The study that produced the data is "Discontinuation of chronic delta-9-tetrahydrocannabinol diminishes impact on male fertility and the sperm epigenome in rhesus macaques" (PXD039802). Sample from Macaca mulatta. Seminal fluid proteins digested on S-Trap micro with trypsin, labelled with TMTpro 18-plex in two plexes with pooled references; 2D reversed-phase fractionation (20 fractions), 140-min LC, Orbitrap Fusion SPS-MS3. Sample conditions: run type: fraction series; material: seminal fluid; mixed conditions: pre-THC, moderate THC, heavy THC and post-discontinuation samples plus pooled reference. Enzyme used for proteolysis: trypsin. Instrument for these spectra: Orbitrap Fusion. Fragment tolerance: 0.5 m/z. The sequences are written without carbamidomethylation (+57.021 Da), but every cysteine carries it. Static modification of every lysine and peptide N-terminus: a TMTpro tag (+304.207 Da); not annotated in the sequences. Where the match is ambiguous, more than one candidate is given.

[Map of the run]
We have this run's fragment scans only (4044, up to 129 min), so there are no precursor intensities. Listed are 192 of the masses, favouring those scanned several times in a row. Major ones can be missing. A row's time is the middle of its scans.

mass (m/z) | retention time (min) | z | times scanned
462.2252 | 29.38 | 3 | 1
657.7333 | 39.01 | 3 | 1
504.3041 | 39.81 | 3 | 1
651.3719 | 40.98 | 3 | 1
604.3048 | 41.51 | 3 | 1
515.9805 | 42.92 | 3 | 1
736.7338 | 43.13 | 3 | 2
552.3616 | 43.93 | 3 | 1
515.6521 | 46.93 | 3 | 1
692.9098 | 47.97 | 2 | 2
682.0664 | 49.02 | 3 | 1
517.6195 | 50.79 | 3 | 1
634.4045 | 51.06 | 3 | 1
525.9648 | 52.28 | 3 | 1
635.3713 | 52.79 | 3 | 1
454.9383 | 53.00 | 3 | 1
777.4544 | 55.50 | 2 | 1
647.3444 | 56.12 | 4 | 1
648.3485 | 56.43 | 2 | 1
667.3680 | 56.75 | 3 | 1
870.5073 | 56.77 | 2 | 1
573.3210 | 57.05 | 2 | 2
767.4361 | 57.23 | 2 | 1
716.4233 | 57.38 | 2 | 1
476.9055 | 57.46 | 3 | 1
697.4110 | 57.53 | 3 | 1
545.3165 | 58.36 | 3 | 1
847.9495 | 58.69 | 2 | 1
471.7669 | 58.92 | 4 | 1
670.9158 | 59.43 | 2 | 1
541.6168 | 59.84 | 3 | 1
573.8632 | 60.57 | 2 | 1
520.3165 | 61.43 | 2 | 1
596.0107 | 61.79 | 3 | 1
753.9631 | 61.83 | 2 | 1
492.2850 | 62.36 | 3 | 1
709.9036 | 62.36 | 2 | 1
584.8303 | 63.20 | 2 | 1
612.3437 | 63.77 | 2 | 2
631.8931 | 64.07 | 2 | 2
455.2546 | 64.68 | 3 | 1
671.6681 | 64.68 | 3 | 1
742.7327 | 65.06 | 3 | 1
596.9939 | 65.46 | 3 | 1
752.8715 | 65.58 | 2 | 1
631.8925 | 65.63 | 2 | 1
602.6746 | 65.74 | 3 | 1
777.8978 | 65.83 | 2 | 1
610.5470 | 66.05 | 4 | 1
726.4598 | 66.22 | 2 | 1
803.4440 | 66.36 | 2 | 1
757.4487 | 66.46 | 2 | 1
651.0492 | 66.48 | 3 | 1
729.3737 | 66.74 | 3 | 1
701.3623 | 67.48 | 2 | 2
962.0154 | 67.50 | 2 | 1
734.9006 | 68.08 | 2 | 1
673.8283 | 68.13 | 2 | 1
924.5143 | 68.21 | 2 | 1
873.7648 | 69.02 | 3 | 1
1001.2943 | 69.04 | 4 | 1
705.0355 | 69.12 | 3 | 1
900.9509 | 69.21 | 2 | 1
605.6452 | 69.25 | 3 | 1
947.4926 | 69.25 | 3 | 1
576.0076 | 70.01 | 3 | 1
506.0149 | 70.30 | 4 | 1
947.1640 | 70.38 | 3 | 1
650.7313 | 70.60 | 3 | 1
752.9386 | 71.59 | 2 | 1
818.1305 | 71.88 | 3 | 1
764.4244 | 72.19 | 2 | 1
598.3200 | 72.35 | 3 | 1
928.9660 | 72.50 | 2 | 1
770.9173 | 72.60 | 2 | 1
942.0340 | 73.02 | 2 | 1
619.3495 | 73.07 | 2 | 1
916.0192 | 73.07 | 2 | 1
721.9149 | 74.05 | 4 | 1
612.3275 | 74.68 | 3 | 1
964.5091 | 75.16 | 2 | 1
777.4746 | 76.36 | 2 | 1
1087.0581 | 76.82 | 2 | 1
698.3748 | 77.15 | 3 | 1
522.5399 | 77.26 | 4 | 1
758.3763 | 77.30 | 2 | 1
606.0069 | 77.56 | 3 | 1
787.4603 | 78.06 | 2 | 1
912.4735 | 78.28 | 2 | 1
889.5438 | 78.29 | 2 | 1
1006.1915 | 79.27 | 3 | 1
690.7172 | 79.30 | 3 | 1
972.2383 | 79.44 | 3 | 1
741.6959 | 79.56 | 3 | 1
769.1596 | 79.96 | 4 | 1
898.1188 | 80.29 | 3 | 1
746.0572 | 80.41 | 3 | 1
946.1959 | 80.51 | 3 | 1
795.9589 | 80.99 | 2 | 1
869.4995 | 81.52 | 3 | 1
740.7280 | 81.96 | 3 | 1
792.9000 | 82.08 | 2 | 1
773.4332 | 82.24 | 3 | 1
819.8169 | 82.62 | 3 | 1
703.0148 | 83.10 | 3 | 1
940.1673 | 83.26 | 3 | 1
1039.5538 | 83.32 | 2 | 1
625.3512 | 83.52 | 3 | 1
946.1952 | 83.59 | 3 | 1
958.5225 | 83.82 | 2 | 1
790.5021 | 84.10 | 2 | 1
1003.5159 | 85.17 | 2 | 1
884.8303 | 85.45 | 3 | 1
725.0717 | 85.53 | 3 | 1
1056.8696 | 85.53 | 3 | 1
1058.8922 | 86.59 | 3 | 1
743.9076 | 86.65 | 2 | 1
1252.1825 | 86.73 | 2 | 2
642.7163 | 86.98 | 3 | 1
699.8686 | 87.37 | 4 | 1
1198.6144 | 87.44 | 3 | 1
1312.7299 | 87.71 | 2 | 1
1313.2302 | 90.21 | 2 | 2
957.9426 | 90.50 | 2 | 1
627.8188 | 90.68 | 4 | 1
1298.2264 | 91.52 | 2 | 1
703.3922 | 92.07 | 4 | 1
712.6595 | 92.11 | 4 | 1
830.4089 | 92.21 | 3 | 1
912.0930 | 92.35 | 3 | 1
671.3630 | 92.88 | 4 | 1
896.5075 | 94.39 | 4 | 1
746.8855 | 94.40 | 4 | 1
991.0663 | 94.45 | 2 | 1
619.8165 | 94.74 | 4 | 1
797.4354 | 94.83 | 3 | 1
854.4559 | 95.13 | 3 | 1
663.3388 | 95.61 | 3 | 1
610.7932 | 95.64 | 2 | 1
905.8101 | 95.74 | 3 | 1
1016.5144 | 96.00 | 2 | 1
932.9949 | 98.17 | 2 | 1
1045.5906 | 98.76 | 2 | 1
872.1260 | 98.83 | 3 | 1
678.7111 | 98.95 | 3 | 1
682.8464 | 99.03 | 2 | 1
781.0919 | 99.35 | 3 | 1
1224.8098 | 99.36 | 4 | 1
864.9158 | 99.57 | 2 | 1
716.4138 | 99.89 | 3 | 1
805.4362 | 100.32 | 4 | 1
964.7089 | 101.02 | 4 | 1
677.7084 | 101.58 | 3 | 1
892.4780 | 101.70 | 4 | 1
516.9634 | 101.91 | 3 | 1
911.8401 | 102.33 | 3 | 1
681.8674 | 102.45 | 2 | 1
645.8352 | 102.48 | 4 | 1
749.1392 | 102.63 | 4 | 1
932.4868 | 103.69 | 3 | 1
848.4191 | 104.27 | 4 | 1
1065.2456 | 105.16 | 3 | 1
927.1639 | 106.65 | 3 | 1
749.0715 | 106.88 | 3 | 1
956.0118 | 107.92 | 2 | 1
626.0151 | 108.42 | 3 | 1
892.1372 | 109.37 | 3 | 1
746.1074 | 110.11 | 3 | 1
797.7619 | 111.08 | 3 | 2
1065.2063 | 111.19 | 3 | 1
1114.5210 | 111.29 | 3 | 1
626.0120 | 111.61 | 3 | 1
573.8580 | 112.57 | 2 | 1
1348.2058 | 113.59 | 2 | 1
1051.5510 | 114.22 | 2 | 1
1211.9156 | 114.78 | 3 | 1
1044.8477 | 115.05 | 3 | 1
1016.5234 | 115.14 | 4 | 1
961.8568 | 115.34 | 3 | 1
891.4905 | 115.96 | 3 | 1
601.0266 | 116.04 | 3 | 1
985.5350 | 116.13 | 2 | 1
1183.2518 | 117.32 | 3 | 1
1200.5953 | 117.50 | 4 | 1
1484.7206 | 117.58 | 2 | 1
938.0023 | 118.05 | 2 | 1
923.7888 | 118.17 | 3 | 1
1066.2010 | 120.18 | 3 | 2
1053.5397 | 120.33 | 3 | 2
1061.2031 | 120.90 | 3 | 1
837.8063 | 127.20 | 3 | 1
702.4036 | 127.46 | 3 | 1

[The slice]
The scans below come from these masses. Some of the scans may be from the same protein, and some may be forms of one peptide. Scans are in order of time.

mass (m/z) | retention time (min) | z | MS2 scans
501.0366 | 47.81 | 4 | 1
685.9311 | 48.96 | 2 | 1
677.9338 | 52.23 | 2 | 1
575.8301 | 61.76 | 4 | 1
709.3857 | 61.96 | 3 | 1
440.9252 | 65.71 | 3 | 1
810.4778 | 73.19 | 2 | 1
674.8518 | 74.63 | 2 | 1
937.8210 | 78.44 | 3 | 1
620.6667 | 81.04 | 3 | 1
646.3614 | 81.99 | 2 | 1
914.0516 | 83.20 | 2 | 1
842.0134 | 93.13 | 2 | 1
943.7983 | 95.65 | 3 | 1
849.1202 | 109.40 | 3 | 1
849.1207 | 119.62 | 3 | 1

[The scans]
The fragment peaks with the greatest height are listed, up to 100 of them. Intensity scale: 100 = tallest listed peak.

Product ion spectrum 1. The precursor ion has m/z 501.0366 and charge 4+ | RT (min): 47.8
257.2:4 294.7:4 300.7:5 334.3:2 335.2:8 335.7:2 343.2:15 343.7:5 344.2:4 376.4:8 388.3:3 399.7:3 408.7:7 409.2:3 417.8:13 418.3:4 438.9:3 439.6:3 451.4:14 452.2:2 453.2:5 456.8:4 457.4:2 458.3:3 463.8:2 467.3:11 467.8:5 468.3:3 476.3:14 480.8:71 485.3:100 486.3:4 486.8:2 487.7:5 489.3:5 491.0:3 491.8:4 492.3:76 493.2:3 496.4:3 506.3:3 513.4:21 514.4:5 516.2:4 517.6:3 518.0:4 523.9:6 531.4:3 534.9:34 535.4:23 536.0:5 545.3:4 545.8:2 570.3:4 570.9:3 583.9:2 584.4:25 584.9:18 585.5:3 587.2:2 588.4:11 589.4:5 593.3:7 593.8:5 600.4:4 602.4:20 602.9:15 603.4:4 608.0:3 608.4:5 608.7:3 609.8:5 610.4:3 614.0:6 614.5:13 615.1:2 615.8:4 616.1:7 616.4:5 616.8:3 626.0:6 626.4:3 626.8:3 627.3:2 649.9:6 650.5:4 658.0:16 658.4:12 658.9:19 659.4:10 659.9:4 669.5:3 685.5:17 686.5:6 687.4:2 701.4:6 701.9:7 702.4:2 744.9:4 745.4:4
Sequence: AHSSM[+15.9949]VGVNLPHK
Assignment confidence: 99%
Fragment assignments: 451.4 -> y1 | 588.4 -> y2 | 685.5 -> y3 | 343.2 -> y3^2 | 534.9 -> y7^2 | 584.4 -> y8^2 | 658.0 -> y9^2 | 376.4 -> b1 | 513.4 -> b2 | 600.4 -> b3 | 417.8 -> b5^2 | 467.3 -> b6^2 | 602.4 -> b9^2 | 658.9 -> b10^2 | 485.3 -> a2 | 452.2 -> y1 13C | 514.4 -> b2 13C | 589.4 -> y2 13C | 686.5 -> y3 13C

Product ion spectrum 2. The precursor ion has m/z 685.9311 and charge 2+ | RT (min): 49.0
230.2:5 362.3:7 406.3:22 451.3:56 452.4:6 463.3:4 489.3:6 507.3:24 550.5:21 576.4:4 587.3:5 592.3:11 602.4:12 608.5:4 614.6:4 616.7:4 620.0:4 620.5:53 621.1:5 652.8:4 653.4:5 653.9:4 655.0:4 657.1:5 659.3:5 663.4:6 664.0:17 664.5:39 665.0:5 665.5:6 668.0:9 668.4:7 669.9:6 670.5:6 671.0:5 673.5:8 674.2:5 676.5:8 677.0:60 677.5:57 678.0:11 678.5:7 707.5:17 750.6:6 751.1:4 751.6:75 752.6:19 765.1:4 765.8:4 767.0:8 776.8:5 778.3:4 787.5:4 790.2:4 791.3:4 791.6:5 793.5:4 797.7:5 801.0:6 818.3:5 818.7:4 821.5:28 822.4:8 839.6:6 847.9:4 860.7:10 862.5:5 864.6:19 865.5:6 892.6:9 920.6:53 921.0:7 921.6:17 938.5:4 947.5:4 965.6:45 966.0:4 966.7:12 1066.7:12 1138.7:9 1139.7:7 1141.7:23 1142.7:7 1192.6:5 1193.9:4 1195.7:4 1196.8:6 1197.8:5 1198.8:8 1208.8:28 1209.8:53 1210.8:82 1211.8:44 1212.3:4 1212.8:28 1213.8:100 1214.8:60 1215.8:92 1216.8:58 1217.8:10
Sequence: TTISNVK
Assignment confidence: 99%
Fragment assignments: 451.3 -> y1 | 550.5 -> y2 | 664.5 -> y3 | 751.6 -> y4 | 864.6 -> y5 | 965.6 -> y6 | 406.3 -> b1 | 507.3 -> b2 | 620.5 -> b3 | 707.5 -> b4 | 821.5 -> b5 | 920.6 -> b6 | 489.3 -> b2-18 | 602.4 -> b3-18 | 592.3 -> a3 | 793.5 -> a5 | 892.6 -> a6 | 677.0 -> parent-18^2 | 452.4 -> y1 13C | 752.6 -> y4 13C | 822.4 -> b5 13C | 865.5 -> y5 13C

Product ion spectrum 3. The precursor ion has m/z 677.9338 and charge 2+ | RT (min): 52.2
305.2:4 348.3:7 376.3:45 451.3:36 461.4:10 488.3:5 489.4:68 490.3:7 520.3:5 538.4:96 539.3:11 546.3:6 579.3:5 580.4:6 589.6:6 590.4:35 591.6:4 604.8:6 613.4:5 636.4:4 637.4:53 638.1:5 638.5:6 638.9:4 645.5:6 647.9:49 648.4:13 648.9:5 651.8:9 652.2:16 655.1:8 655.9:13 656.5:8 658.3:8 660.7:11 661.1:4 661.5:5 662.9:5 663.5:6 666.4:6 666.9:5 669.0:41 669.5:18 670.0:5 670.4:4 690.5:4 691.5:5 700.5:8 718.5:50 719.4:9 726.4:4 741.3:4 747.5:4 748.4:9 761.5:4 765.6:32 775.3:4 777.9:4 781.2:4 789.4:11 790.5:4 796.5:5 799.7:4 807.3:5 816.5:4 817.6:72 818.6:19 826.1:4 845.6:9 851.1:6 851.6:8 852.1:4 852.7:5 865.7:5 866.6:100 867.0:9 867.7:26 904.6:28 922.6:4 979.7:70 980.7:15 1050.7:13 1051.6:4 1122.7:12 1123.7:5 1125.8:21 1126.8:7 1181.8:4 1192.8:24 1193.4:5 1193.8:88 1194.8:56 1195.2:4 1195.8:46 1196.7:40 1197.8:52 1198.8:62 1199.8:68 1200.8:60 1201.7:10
Sequence: AITQVSK
Assignment confidence: 98%
Fragment assignments: 451.3 -> y1 | 538.4 -> y2 | 637.4 -> y3 | 765.6 -> y4 | 866.6 -> y5 | 979.7 -> y6 | 376.3 -> b1 | 489.4 -> b2 | 590.4 -> b3 | 718.5 -> b4 | 817.6 -> b5 | 904.6 -> b6 | 747.5 -> y4-18 | 748.4 -> y4-17 | 700.5 -> b4-18 | 348.3 -> a1 | 461.4 -> a2 | 690.5 -> a4 | 669.0 -> parent-18^2 | 539.3 -> y2 13C | 591.6 -> b3 13C | 719.4 -> b4 13C | 818.6 -> b5 13C | 980.7 -> y6 13C

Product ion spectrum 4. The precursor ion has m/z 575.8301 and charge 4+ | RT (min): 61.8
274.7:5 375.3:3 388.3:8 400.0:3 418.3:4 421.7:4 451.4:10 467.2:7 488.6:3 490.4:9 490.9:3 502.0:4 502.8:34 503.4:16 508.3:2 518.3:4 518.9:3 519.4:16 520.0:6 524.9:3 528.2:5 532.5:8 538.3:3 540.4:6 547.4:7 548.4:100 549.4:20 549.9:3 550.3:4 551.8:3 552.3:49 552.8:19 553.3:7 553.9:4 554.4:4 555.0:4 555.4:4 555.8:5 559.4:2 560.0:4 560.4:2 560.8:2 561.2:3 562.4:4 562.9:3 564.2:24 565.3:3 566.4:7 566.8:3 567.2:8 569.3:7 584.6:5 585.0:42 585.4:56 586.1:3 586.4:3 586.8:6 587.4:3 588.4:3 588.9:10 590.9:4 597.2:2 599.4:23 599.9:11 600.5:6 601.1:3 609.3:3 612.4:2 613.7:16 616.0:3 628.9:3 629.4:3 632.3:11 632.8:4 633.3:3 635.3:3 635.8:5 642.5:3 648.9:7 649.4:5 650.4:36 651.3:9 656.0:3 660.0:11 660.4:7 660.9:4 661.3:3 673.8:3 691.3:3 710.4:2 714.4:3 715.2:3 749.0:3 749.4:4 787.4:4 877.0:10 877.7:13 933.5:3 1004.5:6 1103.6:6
Sequence: LPECEAVCGKPK
Assignment confidence: 98%
Fragment assignments: 451.4 -> y1 | 548.4 -> y2 | 519.4 -> y4^2 | 599.4 -> y5^2 | 418.3 -> b1 | 1004.5 -> b6 | 502.8 -> b6^2 | 1103.6 -> b7 | 552.3 -> b7^2 | 632.3 -> b8^2 | 877.0 -> b10^2 | 549.4 -> y2 13C

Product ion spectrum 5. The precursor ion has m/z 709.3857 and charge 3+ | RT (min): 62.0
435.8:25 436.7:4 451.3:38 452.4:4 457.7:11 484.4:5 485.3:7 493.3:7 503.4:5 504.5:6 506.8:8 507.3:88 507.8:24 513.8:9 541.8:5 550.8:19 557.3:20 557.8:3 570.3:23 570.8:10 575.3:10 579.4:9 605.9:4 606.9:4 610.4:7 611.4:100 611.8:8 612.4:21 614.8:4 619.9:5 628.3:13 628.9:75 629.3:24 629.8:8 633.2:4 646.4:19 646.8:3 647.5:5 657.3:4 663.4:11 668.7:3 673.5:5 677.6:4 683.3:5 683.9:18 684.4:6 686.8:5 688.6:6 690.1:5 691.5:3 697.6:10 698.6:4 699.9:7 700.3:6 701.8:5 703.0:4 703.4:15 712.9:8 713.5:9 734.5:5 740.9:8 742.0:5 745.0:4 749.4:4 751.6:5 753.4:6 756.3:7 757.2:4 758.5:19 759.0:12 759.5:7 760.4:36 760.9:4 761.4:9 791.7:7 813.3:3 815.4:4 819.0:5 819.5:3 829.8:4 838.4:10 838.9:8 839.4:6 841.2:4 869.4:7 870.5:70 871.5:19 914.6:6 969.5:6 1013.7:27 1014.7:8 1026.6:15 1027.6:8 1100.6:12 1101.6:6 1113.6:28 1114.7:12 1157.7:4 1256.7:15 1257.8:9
Sequence: AGAAAGGPGVSGVCVCK
Assignment confidence: 99%
Fragment assignments: 451.3 -> y1 | 611.4 -> y2 | 870.5 -> y4 | 435.8 -> y4^2 | 969.5 -> y5 | 1026.6 -> y6 | 513.8 -> y6^2 | 1113.6 -> y7 | 683.9 -> y10^2 | 740.9 -> y12^2 | 504.5 -> b3 | 575.3 -> b4 | 646.4 -> b5 | 703.4 -> b6 | 760.4 -> b7 | 914.6 -> b9 | 457.7 -> b9^2 | 1013.7 -> b10 | 507.3 -> b10^2 | 1100.6 -> b11 | 550.8 -> b11^2 | 1157.7 -> b12 | 579.4 -> b12^2 | 1256.7 -> b13 | 628.9 -> b13^2 | 758.5 -> b15^2 | 838.4 -> b16^2 | 570.3 -> b12-18^2 | 557.3 -> b4-18 or y7^2 | 452.4 -> y1 13C | 871.5 -> y4 13C | 1014.7 -> b10 13C | 1027.6 -> y6 13C | 1101.6 -> b11 13C | 1114.7 -> y7 13C | 1257.8 -> b13 13C

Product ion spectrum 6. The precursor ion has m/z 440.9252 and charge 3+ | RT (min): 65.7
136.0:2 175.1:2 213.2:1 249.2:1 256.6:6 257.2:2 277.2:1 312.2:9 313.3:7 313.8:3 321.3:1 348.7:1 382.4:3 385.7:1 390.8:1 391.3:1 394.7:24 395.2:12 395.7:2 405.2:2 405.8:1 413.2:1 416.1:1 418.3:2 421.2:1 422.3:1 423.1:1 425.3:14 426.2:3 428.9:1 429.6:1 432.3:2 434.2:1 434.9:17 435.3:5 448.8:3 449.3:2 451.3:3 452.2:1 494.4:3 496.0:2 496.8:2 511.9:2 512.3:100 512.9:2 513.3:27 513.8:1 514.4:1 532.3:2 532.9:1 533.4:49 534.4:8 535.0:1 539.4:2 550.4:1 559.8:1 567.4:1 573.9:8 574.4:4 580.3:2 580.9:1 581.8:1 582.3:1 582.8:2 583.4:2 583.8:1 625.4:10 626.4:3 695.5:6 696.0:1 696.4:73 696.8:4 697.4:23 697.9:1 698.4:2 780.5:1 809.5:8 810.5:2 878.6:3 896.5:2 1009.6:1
Sequence: LDYISLHR
Assignment confidence: 99%
Fragment assignments: 312.2 -> y2 | 425.3 -> y3 | 512.3 -> y4 | 256.6 -> y4^2 | 625.4 -> y5 | 394.7 -> y6^2 | 418.3 -> b1 | 533.4 -> b2 | 696.4 -> b3 | 809.5 -> b4 | 405.2 -> b4^2 | 448.8 -> b5^2 | 573.9 -> b7^2 | 494.4 -> y4-18 | 878.6 -> b5-18 | 434.9 -> parent-18^3 | 426.2 -> y3 13C | 534.4 -> b2 13C | 626.4 -> y5 13C | 810.5 -> b4 13C

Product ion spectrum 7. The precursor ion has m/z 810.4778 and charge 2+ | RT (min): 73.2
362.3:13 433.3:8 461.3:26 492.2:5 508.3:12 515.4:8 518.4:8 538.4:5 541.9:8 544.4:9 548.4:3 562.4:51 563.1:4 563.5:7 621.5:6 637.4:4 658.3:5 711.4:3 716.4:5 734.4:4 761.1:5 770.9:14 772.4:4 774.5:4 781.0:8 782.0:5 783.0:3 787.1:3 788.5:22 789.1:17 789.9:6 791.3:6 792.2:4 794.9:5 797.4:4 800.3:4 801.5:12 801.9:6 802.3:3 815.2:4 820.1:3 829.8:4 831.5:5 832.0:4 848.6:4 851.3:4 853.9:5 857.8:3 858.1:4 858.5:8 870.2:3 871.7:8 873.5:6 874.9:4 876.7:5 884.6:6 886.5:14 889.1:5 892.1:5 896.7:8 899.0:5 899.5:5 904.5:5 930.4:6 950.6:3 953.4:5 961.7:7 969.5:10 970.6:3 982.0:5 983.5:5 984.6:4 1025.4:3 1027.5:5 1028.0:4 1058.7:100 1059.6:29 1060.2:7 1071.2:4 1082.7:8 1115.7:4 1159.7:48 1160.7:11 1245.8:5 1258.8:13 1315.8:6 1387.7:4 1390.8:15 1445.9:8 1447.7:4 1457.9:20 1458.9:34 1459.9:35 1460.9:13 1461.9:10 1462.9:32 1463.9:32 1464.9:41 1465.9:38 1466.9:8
Sequence: GVTPGPGLVYVTR
Assignment confidence: 99%
Fragment assignments: 538.4 -> y4 | 637.4 -> y5 | 904.5 -> y8 | 961.7 -> y9 | 1058.7 -> y10 | 1159.7 -> y11 | 1258.8 -> y12 | 362.3 -> b1 | 461.3 -> b2 | 562.4 -> b3 | 983.5 -> b8 | 1082.7 -> b9 | 1245.8 -> b10 | 1445.9 -> b12 | 544.4 -> b3-18 | 433.3 -> a2 | 801.5 -> parent-18^2 | 1059.6 -> y10 13C | 1160.7 -> y11 13C

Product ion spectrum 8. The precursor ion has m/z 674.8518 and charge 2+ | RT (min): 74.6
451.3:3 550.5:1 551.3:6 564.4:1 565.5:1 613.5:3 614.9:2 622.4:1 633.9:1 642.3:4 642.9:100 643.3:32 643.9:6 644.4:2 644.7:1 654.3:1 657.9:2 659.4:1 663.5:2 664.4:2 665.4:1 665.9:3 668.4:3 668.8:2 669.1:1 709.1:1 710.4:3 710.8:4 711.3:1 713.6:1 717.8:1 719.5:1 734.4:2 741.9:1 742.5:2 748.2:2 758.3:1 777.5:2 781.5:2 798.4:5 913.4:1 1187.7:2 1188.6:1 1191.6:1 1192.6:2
Sequence: MDILSYM[+15.9949]R
Assignment confidence: 90%
Fragment assignments: 798.4 -> y6 | 551.3 -> b2 | 777.5 -> b4 | 668.4 -> y5-17 | 665.9 -> parent-18^2

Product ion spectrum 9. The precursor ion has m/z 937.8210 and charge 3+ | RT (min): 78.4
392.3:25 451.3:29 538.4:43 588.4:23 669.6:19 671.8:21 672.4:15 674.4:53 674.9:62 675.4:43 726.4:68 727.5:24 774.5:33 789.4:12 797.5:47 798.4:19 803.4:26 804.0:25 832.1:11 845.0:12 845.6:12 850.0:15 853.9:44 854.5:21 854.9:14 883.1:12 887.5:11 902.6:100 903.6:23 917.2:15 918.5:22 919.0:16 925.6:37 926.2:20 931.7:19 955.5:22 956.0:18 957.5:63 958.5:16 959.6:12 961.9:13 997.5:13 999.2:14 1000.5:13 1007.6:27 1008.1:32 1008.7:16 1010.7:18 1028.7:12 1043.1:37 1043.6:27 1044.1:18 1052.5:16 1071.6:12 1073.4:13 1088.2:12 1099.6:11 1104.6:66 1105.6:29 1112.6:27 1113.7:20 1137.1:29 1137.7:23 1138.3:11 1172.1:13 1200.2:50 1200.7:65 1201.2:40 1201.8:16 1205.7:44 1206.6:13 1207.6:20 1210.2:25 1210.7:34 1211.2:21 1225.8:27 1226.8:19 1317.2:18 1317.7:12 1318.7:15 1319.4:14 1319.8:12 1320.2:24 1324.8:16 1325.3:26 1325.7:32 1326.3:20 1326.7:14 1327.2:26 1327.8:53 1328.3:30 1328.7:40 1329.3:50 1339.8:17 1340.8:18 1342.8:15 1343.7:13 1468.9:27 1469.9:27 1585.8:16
Sequence: SPVGEQPILNEHTFCAGMSK via the M+1 peak
Assignment confidence: 80%
Fragment assignments: 451.3 -> y1 | 538.4 -> y2 | 669.6 -> y3 | 726.4 -> y4 | 797.5 -> y5 | 957.5 -> y6 | 1104.6 -> y7 | 1205.7 -> y8 | 1342.8 -> y9 | 1585.8 -> y11 | 850.0 -> y12^2 | 1210.2 -> y19^2 | 392.3 -> b1 | 588.4 -> b3 | 774.5 -> b5 | 902.6 -> b6 | 1112.6 -> b8 | 1225.8 -> b9 | 1339.8 -> b10 | 1468.9 -> b11 | 803.4 -> b12^2 | 853.9 -> b13^2 | 1007.6 -> b15^2 | 1043.1 -> b16^2 | 1071.6 -> b17^2 | 1137.1 -> b18^2 | 845.0 -> b13-18^2 | 931.7 -> parent-18^3 | 727.5 -> y4 13C | 798.4 -> y5 13C | 903.6 -> b6 13C | 958.5 -> y6 13C | 1105.6 -> y7 13C | 1113.7 -> b8 13C | 1206.6 -> y8 13C | 1226.8 -> b9 13C | 1343.7 -> y9 13C | 1469.9 -> b11 13C

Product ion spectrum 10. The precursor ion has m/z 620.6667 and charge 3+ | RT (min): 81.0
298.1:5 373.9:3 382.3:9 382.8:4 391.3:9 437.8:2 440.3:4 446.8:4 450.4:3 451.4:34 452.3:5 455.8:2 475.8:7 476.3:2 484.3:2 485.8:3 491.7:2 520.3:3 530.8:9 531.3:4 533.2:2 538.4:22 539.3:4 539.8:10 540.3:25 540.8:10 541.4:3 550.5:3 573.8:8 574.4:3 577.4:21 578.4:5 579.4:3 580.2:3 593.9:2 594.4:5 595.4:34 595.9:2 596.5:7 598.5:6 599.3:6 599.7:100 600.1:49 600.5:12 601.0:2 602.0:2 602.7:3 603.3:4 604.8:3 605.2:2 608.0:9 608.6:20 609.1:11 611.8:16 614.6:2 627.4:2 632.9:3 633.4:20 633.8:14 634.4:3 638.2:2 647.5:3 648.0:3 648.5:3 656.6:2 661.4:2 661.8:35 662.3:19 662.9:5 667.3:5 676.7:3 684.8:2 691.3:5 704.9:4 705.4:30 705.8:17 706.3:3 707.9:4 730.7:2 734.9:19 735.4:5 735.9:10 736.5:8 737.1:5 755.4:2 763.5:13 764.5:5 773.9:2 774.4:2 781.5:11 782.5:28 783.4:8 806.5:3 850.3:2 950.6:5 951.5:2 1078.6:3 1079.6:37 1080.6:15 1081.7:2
Sequence: TNFDPAEWGSK
Assignment confidence: 99%
Fragment assignments: 451.4 -> y1 | 538.4 -> y2 | 595.4 -> y3 | 781.5 -> y4 | 391.3 -> y4^2 | 455.8 -> y5^2 | 1078.6 -> y7 | 539.8 -> y7^2 | 667.3 -> b3 | 782.5 -> b4 | 950.6 -> b6 | 1079.6 -> b7 | 633.4 -> b8^2 | 661.8 -> b9^2 | 705.4 -> b10^2 | 577.4 -> y3-18 | 763.5 -> y4-18 | 530.8 -> y7-18^2 | 452.3 -> y1 13C | 539.3 -> y2 13C | 764.5 -> y4-18 13C | 783.4 -> b4 13C | 951.5 -> b6 13C | 1080.6 -> b7 13C

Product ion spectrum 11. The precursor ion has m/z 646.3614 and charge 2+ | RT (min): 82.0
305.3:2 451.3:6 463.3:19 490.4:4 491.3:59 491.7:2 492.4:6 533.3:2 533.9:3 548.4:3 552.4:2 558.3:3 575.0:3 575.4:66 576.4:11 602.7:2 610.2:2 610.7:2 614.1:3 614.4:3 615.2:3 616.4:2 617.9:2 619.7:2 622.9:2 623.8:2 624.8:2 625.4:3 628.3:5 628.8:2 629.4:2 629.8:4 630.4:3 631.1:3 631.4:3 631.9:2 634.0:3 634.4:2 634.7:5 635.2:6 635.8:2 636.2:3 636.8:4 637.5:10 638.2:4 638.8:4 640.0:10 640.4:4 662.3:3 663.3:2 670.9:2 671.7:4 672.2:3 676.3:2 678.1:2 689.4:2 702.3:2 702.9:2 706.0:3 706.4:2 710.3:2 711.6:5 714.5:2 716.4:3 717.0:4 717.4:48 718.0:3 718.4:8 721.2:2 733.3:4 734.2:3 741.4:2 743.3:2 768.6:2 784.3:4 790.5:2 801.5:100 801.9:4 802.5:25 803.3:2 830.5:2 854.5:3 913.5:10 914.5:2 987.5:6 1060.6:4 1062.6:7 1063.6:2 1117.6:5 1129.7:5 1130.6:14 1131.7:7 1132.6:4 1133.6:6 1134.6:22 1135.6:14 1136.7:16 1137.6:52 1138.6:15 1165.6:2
Sequence: WPEPVFGR
Assignment confidence: 90%
Fragment assignments: 575.4 -> y5 | 801.5 -> y7 | 491.3 -> b1 | 717.4 -> b3 | 913.5 -> b5 | 1060.6 -> b6 | 1117.6 -> b7 | 558.3 -> y5-17 | 463.3 -> a1 | 689.4 -> a3 | 637.5 -> parent-18^2 | 576.4 -> y5 13C | 914.5 -> b5 13C

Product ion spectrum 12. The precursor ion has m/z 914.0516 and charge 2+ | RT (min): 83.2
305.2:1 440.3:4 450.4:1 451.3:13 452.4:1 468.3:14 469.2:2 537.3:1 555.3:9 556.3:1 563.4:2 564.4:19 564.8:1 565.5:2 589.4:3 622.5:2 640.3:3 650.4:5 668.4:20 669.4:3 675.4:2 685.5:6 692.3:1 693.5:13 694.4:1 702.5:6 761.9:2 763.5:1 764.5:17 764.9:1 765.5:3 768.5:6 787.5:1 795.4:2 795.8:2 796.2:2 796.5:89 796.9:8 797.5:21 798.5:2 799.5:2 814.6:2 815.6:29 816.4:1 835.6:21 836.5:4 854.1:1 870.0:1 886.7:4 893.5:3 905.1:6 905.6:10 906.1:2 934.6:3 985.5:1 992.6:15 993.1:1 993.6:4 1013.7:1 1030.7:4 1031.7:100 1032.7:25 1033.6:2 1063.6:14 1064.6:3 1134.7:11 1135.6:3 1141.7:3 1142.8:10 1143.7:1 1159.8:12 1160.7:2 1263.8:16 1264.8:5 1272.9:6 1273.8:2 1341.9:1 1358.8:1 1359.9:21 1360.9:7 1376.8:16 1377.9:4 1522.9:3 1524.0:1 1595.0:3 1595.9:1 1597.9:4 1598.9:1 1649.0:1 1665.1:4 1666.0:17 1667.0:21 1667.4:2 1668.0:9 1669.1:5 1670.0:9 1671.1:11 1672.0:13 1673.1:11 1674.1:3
Sequence: YSLQPVAAELK
Assignment confidence: 99%
Fragment assignments: 451.3 -> y1 | 564.4 -> y2 | 693.5 -> y3 | 764.5 -> y4 | 835.6 -> y5 | 934.6 -> y6 | 1031.7 -> y7 | 1159.8 -> y8 | 1272.9 -> y9 | 1359.9 -> y10 | 468.3 -> b1 | 555.3 -> b2 | 668.4 -> b3 | 796.5 -> b4 | 893.5 -> b5 | 992.6 -> b6 | 1063.6 -> b7 | 1134.7 -> b8 | 1263.8 -> b9 | 1376.8 -> b10 | 675.4 -> y3-18 | 1141.7 -> y8-18 | 1142.8 -> y8-17 | 650.4 -> b3-18 | 440.3 -> a1 | 640.3 -> a3 | 768.5 -> a4 | 905.1 -> parent-18^2 | 452.4 -> y1 13C | 469.2 -> b1 13C | 556.3 -> b2 13C | 669.4 -> b3 13C | 694.4 -> y3 13C | 836.5 -> y5 13C | 1032.7 -> y7 13C | 1064.6 -> b7 13C | 1135.6 -> b8 13C | 1143.7 -> y8-17 13C | 1160.7 -> y8 13C | 1264.8 -> b9 13C | 1273.8 -> y9 13C | 1360.9 -> y10 13C | 1377.9 -> b10 13C

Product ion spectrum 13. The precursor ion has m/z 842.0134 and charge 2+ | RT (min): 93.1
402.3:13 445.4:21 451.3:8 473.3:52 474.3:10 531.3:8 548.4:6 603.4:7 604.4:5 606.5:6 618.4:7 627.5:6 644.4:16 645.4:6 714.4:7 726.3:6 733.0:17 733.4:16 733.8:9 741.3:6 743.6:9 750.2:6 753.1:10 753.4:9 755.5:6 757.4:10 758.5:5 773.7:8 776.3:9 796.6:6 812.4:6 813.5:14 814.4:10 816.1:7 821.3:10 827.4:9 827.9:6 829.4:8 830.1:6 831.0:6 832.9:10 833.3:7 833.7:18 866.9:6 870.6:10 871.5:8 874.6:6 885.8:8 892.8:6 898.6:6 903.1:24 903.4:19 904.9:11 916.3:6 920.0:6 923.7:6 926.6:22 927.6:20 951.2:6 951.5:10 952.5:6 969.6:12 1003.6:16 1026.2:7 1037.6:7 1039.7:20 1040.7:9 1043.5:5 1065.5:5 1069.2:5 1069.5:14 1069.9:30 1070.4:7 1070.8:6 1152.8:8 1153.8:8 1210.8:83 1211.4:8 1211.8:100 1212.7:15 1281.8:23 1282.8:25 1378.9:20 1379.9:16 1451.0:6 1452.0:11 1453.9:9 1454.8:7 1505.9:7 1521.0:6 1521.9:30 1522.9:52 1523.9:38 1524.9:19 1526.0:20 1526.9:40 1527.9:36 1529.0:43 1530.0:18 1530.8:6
Sequence: PAPGSVILLENLR
Assignment confidence: 99%
Fragment assignments: 531.3 -> y4 | 644.4 -> y5 | 757.4 -> y6 | 870.6 -> y7 | 969.6 -> y8 | 1210.8 -> y11 | 473.3 -> b2 | 627.5 -> b4 | 714.4 -> b5 | 813.5 -> b6 | 926.6 -> b7 | 1039.7 -> b8 | 1152.8 -> b9 | 1378.9 -> b11-17 | 445.4 -> a2 | 898.6 -> a7 | 402.3 -> y3 or b1 | 1281.8 -> y12 or b10 | 832.9 -> parent-18^2 | 474.3 -> b2 13C | 645.4 -> y5 13C | 758.5 -> y6 13C | 1040.7 -> b8 13C | 1379.9 -> b11-17 13C

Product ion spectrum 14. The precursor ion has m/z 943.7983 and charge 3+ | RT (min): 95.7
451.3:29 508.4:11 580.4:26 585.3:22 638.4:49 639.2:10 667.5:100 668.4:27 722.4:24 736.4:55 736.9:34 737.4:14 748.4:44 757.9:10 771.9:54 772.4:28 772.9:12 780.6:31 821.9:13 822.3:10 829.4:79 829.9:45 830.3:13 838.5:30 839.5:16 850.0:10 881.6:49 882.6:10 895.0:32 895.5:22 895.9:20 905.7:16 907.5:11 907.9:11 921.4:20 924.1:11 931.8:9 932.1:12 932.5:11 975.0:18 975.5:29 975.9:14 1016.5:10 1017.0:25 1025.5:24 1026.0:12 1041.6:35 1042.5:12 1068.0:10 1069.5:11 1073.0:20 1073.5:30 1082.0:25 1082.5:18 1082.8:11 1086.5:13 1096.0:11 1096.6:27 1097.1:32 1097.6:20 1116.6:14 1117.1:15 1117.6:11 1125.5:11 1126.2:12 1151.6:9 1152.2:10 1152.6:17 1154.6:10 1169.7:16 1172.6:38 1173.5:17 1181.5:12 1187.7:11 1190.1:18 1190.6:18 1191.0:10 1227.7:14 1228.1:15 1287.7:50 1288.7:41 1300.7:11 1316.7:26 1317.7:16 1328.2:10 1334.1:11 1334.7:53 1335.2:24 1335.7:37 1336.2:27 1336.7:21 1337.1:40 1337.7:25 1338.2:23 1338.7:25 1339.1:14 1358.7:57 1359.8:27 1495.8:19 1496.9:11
Sequence: none found

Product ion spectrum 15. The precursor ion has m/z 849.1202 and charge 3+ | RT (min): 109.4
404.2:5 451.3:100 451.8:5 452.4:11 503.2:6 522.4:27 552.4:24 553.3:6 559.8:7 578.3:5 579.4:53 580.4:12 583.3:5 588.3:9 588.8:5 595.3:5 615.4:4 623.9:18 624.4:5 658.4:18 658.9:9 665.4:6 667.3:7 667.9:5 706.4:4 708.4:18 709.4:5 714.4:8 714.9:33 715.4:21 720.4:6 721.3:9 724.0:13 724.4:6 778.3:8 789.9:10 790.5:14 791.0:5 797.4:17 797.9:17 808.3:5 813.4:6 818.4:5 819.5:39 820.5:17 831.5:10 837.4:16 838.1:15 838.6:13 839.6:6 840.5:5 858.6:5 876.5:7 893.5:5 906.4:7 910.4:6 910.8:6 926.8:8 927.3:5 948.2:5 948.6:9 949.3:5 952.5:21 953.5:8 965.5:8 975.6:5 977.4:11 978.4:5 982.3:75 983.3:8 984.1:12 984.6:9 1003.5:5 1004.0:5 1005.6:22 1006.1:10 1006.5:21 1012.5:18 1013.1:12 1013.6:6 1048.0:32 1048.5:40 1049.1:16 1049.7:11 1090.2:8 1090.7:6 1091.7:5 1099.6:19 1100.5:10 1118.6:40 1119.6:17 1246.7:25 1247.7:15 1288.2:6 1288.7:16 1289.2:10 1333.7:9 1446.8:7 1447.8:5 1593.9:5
Sequence: VLNNMEIGASLFDEEGAK
Assignment confidence: 99%
Fragment assignments: 451.3 -> y1 | 522.4 -> y2 | 579.4 -> y3 | 708.4 -> y4 | 837.4 -> y5 | 952.5 -> y6 | 1099.6 -> y7 | 714.4 -> y11^2 | 404.2 -> b1 | 876.5 -> b5 | 1005.6 -> b6 | 1118.6 -> b7 | 588.3 -> b8^2 | 1246.7 -> b9 | 623.9 -> b9^2 | 1333.7 -> b10 | 1446.8 -> b11 | 724.0 -> b11^2 | 1593.9 -> b12 | 797.9 -> b12^2 | 984.1 -> b15^2 | 1012.5 -> b16^2 | 1048.0 -> b17^2 | 819.5 -> y5-18 | 1006.1 -> y16-18^2 | 858.6 -> b5-18 | 658.4 -> b10-18^2 | 1003.5 -> b16-18^2 | 580.4 -> y3 13C | 709.4 -> y4 13C | 820.5 -> y5-18 13C | 953.5 -> y6 13C | 1100.5 -> y7 13C | 1119.6 -> b7 13C | 1247.7 -> b9 13C | 1447.8 -> b11 13C

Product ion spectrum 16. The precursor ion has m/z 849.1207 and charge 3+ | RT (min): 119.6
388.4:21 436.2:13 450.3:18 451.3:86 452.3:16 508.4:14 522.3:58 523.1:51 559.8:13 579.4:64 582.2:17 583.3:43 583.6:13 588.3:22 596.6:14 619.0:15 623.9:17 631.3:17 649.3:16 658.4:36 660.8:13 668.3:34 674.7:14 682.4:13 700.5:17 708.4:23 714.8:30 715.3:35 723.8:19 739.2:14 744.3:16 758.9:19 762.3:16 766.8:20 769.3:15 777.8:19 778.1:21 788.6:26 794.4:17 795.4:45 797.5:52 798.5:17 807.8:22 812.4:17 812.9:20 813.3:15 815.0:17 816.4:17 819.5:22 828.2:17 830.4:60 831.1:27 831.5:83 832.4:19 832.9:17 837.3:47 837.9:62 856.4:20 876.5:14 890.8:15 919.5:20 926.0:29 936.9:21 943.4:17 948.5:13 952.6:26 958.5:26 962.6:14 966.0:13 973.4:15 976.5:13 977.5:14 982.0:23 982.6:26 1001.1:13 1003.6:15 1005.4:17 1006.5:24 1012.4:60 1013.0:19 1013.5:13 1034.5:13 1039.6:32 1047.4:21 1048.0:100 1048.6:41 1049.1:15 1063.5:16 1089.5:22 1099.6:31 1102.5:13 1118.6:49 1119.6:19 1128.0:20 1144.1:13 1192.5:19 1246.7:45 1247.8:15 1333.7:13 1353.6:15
Same precursor as scan 15, but 10 min later. Recurring here: that scan's b17^2, y1, y2, y3, y4, y5, y6 and y7.
Sequence: VLNNMEIGASLFDEEGAK
Assignment confidence: 99%
Fragment assignments: 451.3 -> y1 | 522.3 -> y2 | 579.4 -> y3 | 708.4 -> y4 | 837.3 -> y5 | 952.6 -> y6 | 1099.6 -> y7 | 876.5 -> b5 | 1118.6 -> b7 | 1246.7 -> b9 | 623.9 -> b9^2 | 1333.7 -> b10 | 723.8 -> b11^2 | 797.5 -> b12^2 | 919.5 -> b14^2 | 1012.4 -> b16^2 | 1048.0 -> b17^2 | 658.4 -> b10-18^2 | 714.8 -> y11^2 or b11-18^2 | 452.3 -> y1 13C | 1119.6 -> b7 13C | 1247.8 -> b9 13C

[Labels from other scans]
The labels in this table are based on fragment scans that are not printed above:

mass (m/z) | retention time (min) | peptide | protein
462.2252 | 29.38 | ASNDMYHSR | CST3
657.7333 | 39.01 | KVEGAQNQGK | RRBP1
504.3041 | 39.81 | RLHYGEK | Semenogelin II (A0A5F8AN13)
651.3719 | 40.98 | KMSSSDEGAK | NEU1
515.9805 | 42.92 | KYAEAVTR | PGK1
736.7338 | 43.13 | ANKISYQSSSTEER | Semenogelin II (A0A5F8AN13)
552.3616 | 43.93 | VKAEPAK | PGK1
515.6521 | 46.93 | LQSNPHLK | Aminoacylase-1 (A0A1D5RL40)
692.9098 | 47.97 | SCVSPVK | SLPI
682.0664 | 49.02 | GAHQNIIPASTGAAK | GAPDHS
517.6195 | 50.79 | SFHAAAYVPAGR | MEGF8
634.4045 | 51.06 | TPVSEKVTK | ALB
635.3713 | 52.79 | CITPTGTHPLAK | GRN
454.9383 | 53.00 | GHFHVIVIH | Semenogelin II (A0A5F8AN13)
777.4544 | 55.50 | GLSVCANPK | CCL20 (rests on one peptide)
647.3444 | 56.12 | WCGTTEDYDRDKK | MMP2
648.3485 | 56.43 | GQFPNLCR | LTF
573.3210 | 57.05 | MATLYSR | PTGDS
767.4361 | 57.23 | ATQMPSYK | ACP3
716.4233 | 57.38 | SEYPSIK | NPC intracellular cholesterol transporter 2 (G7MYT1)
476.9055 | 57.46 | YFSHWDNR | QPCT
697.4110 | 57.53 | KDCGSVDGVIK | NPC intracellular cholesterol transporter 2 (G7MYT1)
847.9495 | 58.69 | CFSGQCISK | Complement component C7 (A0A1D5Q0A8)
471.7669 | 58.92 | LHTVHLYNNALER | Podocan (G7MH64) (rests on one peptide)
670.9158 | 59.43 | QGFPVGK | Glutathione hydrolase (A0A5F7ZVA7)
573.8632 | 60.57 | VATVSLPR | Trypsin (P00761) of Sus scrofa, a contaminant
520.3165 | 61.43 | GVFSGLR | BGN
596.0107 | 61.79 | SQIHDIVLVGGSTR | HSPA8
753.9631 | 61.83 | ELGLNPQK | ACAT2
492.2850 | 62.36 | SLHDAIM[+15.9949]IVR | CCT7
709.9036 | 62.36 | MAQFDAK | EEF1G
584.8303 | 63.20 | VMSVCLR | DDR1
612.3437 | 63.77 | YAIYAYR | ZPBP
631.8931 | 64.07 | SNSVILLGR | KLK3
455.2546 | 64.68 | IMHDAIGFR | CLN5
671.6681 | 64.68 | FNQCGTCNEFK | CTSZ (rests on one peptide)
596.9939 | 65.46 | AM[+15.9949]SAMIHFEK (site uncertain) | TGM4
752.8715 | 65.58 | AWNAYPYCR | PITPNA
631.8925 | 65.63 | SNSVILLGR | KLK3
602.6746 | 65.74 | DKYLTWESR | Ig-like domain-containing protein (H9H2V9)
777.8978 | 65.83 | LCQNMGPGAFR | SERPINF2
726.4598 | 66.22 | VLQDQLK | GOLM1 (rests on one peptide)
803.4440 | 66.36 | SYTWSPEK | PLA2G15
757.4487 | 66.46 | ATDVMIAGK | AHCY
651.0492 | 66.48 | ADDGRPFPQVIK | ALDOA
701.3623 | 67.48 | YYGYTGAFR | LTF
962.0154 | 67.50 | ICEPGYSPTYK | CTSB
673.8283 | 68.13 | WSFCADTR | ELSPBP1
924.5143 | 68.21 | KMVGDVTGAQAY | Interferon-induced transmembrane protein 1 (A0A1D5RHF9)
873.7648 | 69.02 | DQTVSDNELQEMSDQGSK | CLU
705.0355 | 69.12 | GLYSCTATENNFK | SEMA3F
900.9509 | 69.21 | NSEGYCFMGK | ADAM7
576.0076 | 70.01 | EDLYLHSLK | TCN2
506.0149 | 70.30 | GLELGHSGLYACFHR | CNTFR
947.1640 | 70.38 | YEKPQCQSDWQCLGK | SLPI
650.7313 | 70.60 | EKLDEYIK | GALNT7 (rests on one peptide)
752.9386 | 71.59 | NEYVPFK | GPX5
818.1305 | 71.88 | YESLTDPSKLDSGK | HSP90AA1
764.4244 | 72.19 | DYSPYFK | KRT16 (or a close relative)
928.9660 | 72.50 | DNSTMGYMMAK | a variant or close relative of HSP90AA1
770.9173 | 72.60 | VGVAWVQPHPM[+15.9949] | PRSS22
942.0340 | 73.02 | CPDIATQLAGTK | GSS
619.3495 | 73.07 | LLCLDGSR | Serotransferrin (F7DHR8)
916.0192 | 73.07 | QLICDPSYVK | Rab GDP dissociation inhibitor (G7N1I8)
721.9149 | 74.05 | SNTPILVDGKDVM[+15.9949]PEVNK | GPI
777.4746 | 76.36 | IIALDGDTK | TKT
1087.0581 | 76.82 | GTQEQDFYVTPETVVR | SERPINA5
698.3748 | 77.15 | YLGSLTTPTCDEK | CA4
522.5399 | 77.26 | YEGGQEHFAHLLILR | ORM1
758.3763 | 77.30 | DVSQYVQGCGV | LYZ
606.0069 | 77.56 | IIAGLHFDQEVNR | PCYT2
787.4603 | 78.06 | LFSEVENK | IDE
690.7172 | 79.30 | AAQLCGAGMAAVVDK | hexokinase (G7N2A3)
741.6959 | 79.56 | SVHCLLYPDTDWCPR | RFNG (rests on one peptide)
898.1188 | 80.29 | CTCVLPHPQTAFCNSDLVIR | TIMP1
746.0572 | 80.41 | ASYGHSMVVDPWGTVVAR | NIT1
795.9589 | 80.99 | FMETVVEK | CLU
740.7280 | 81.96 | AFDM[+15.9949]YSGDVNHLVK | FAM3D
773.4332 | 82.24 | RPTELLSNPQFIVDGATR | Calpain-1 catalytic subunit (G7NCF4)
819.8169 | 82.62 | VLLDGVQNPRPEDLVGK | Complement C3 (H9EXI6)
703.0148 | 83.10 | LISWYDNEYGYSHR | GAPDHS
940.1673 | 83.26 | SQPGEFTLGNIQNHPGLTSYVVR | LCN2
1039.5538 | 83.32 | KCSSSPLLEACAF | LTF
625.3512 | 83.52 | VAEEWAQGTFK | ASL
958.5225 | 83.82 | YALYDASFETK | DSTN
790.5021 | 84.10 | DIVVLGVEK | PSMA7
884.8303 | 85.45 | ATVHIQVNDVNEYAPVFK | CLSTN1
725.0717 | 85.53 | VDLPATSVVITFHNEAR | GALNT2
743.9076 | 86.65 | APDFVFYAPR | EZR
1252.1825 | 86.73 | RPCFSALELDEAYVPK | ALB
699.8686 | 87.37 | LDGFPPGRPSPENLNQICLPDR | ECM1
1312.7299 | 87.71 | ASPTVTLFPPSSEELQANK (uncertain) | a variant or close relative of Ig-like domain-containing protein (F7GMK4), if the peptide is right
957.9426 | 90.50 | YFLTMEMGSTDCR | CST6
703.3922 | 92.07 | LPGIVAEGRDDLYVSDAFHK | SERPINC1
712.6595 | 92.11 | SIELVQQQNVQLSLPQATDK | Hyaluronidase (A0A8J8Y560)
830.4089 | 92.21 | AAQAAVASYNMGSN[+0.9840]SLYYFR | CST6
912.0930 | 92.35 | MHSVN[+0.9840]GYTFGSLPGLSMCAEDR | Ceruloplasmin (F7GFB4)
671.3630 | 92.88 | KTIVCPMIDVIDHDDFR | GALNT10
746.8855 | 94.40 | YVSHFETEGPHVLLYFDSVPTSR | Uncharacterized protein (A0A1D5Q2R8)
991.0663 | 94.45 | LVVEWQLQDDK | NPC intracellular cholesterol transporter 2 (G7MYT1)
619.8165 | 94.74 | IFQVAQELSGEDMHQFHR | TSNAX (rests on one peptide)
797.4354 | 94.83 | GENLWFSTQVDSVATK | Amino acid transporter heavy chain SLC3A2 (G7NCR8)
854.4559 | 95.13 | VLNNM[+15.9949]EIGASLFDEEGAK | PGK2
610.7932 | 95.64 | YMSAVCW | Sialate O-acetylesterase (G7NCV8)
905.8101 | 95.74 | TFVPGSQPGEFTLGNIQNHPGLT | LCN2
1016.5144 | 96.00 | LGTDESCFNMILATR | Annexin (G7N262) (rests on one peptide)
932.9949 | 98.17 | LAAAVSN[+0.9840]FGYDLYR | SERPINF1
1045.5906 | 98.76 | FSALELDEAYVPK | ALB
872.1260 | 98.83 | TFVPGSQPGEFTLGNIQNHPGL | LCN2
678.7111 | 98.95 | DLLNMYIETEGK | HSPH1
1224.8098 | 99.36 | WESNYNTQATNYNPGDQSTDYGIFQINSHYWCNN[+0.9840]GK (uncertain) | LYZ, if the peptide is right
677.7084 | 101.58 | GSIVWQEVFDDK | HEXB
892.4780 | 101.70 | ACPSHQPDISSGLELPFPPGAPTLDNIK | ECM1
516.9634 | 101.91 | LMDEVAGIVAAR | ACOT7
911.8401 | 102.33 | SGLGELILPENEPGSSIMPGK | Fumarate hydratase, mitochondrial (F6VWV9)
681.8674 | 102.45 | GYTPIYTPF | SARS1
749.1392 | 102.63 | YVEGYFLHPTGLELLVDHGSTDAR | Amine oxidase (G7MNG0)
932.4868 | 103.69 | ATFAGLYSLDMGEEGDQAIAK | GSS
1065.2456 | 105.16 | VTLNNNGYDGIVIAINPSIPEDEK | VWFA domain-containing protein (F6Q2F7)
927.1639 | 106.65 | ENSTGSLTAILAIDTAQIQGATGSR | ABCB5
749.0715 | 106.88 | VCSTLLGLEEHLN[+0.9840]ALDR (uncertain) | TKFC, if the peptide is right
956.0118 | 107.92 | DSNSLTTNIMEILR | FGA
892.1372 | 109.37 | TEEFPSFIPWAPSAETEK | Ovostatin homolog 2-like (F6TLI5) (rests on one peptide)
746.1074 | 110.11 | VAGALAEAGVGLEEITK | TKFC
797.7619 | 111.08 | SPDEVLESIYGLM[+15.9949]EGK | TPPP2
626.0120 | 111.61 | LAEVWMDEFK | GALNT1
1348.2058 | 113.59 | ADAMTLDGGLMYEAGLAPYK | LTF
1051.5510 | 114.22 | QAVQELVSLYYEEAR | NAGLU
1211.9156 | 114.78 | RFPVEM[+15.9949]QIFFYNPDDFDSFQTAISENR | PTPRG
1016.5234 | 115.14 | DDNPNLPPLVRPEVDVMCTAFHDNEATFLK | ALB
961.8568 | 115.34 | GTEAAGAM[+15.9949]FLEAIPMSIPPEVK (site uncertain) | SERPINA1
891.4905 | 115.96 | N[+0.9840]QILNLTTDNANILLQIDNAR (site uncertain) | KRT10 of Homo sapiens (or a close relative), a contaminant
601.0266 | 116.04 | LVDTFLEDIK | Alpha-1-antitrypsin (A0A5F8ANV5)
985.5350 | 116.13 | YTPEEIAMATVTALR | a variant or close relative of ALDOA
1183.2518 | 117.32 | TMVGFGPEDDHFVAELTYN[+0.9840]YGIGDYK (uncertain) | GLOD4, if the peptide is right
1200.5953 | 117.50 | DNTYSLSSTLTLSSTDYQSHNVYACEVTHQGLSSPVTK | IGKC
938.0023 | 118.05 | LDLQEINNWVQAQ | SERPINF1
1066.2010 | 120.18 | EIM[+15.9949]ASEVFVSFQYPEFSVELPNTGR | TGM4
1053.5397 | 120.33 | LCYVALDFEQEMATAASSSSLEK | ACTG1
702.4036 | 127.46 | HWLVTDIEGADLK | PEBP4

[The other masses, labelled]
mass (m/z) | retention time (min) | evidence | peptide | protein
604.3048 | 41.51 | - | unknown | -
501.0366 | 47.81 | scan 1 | AHSSM[+15.9949]VGVNLPHK | PGK2
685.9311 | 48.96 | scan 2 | TTISNVK | GPX3
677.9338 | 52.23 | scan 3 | AITQVSK | IGFBP7
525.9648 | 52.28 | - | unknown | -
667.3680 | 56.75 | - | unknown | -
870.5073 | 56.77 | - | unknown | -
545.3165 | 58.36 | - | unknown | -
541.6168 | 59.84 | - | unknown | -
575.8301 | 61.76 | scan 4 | LPECEAVCGKPK | Peptidase S1 domain-containing protein (G7NQN4)
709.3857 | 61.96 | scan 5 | AGAAAGGPGVSGVCVCK | IGFBP7
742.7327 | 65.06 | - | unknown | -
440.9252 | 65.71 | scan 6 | LDYISLHR | IDUA
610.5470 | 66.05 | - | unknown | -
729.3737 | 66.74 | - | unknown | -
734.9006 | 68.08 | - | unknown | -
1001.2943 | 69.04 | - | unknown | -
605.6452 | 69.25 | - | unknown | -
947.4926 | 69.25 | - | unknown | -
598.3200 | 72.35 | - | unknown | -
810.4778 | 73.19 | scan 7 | GVTPGPGLVYVTR | IDUA
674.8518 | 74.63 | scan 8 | MDILSYM[+15.9949]R | GPX3
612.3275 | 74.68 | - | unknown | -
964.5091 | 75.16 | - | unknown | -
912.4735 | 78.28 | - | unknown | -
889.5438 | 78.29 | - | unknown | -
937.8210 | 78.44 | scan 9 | SPVGEQPILNEHTFCAGMSK via the M+1 peak (uncertain) | Peptidase S1 domain-containing protein (G7NQN4), if the peptide is right
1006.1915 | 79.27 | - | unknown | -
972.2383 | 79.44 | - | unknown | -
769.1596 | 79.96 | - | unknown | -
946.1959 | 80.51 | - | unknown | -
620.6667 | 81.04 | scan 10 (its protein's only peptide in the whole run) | TNFDPAEWGSK | SPA17 (rests on one peptide)
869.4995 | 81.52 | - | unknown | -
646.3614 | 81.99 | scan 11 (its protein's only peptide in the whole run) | WPEPVFGR | MASP2 (rests on one peptide)
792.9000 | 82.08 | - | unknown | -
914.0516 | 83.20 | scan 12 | YSLQPVAAELK | PGK2
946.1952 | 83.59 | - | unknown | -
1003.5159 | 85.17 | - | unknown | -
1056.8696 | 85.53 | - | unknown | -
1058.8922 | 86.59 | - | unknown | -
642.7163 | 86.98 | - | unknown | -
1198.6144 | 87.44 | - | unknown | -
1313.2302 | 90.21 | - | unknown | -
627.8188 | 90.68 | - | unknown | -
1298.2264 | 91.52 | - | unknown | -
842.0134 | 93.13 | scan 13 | PAPGSVILLENLR | PGK2
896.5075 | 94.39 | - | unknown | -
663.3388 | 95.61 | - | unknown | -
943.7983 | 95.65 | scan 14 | unknown | -
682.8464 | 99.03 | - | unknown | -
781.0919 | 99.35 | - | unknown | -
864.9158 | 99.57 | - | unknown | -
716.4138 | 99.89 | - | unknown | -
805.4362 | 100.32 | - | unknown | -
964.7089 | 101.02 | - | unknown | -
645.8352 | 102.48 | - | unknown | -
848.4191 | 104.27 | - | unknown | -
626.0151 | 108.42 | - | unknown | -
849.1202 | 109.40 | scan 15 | VLNNMEIGASLFDEEGAK | PGK2
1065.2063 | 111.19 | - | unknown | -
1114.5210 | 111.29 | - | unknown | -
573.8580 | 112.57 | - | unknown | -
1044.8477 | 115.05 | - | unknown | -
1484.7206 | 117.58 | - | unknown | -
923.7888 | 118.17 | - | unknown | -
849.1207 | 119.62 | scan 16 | VLNNMEIGASLFDEEGAK | PGK2
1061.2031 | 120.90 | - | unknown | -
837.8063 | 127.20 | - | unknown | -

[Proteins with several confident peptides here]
- Scans 1, 12, 13, 15 and 16: 4 peptides of Phosphoglycerate kinase (PGK2, F7H0D2). These scans cover residues 56-66, 91-103, 152-164 and 227-244 of its 377 residues.
- Scans 2 and 8: 2 peptides of Glutathione peroxidase (GPX3, A0A1D5QUU6). These scans cover residues 201-215 of its 225 residues.
- Scans 3 and 5: 2 peptides of Insulin-like growth factor-binding protein 7 (IGFBP7, F6QI33). These scans cover residues 171-187 and 220-226 of its 355 residues.
- Scans 6 and 7: 2 peptides of Alpha-L-iduronidase (IDUA, A0A5F8ALC4). These scans cover residues 256-263 and 462-474 of its 653 residues.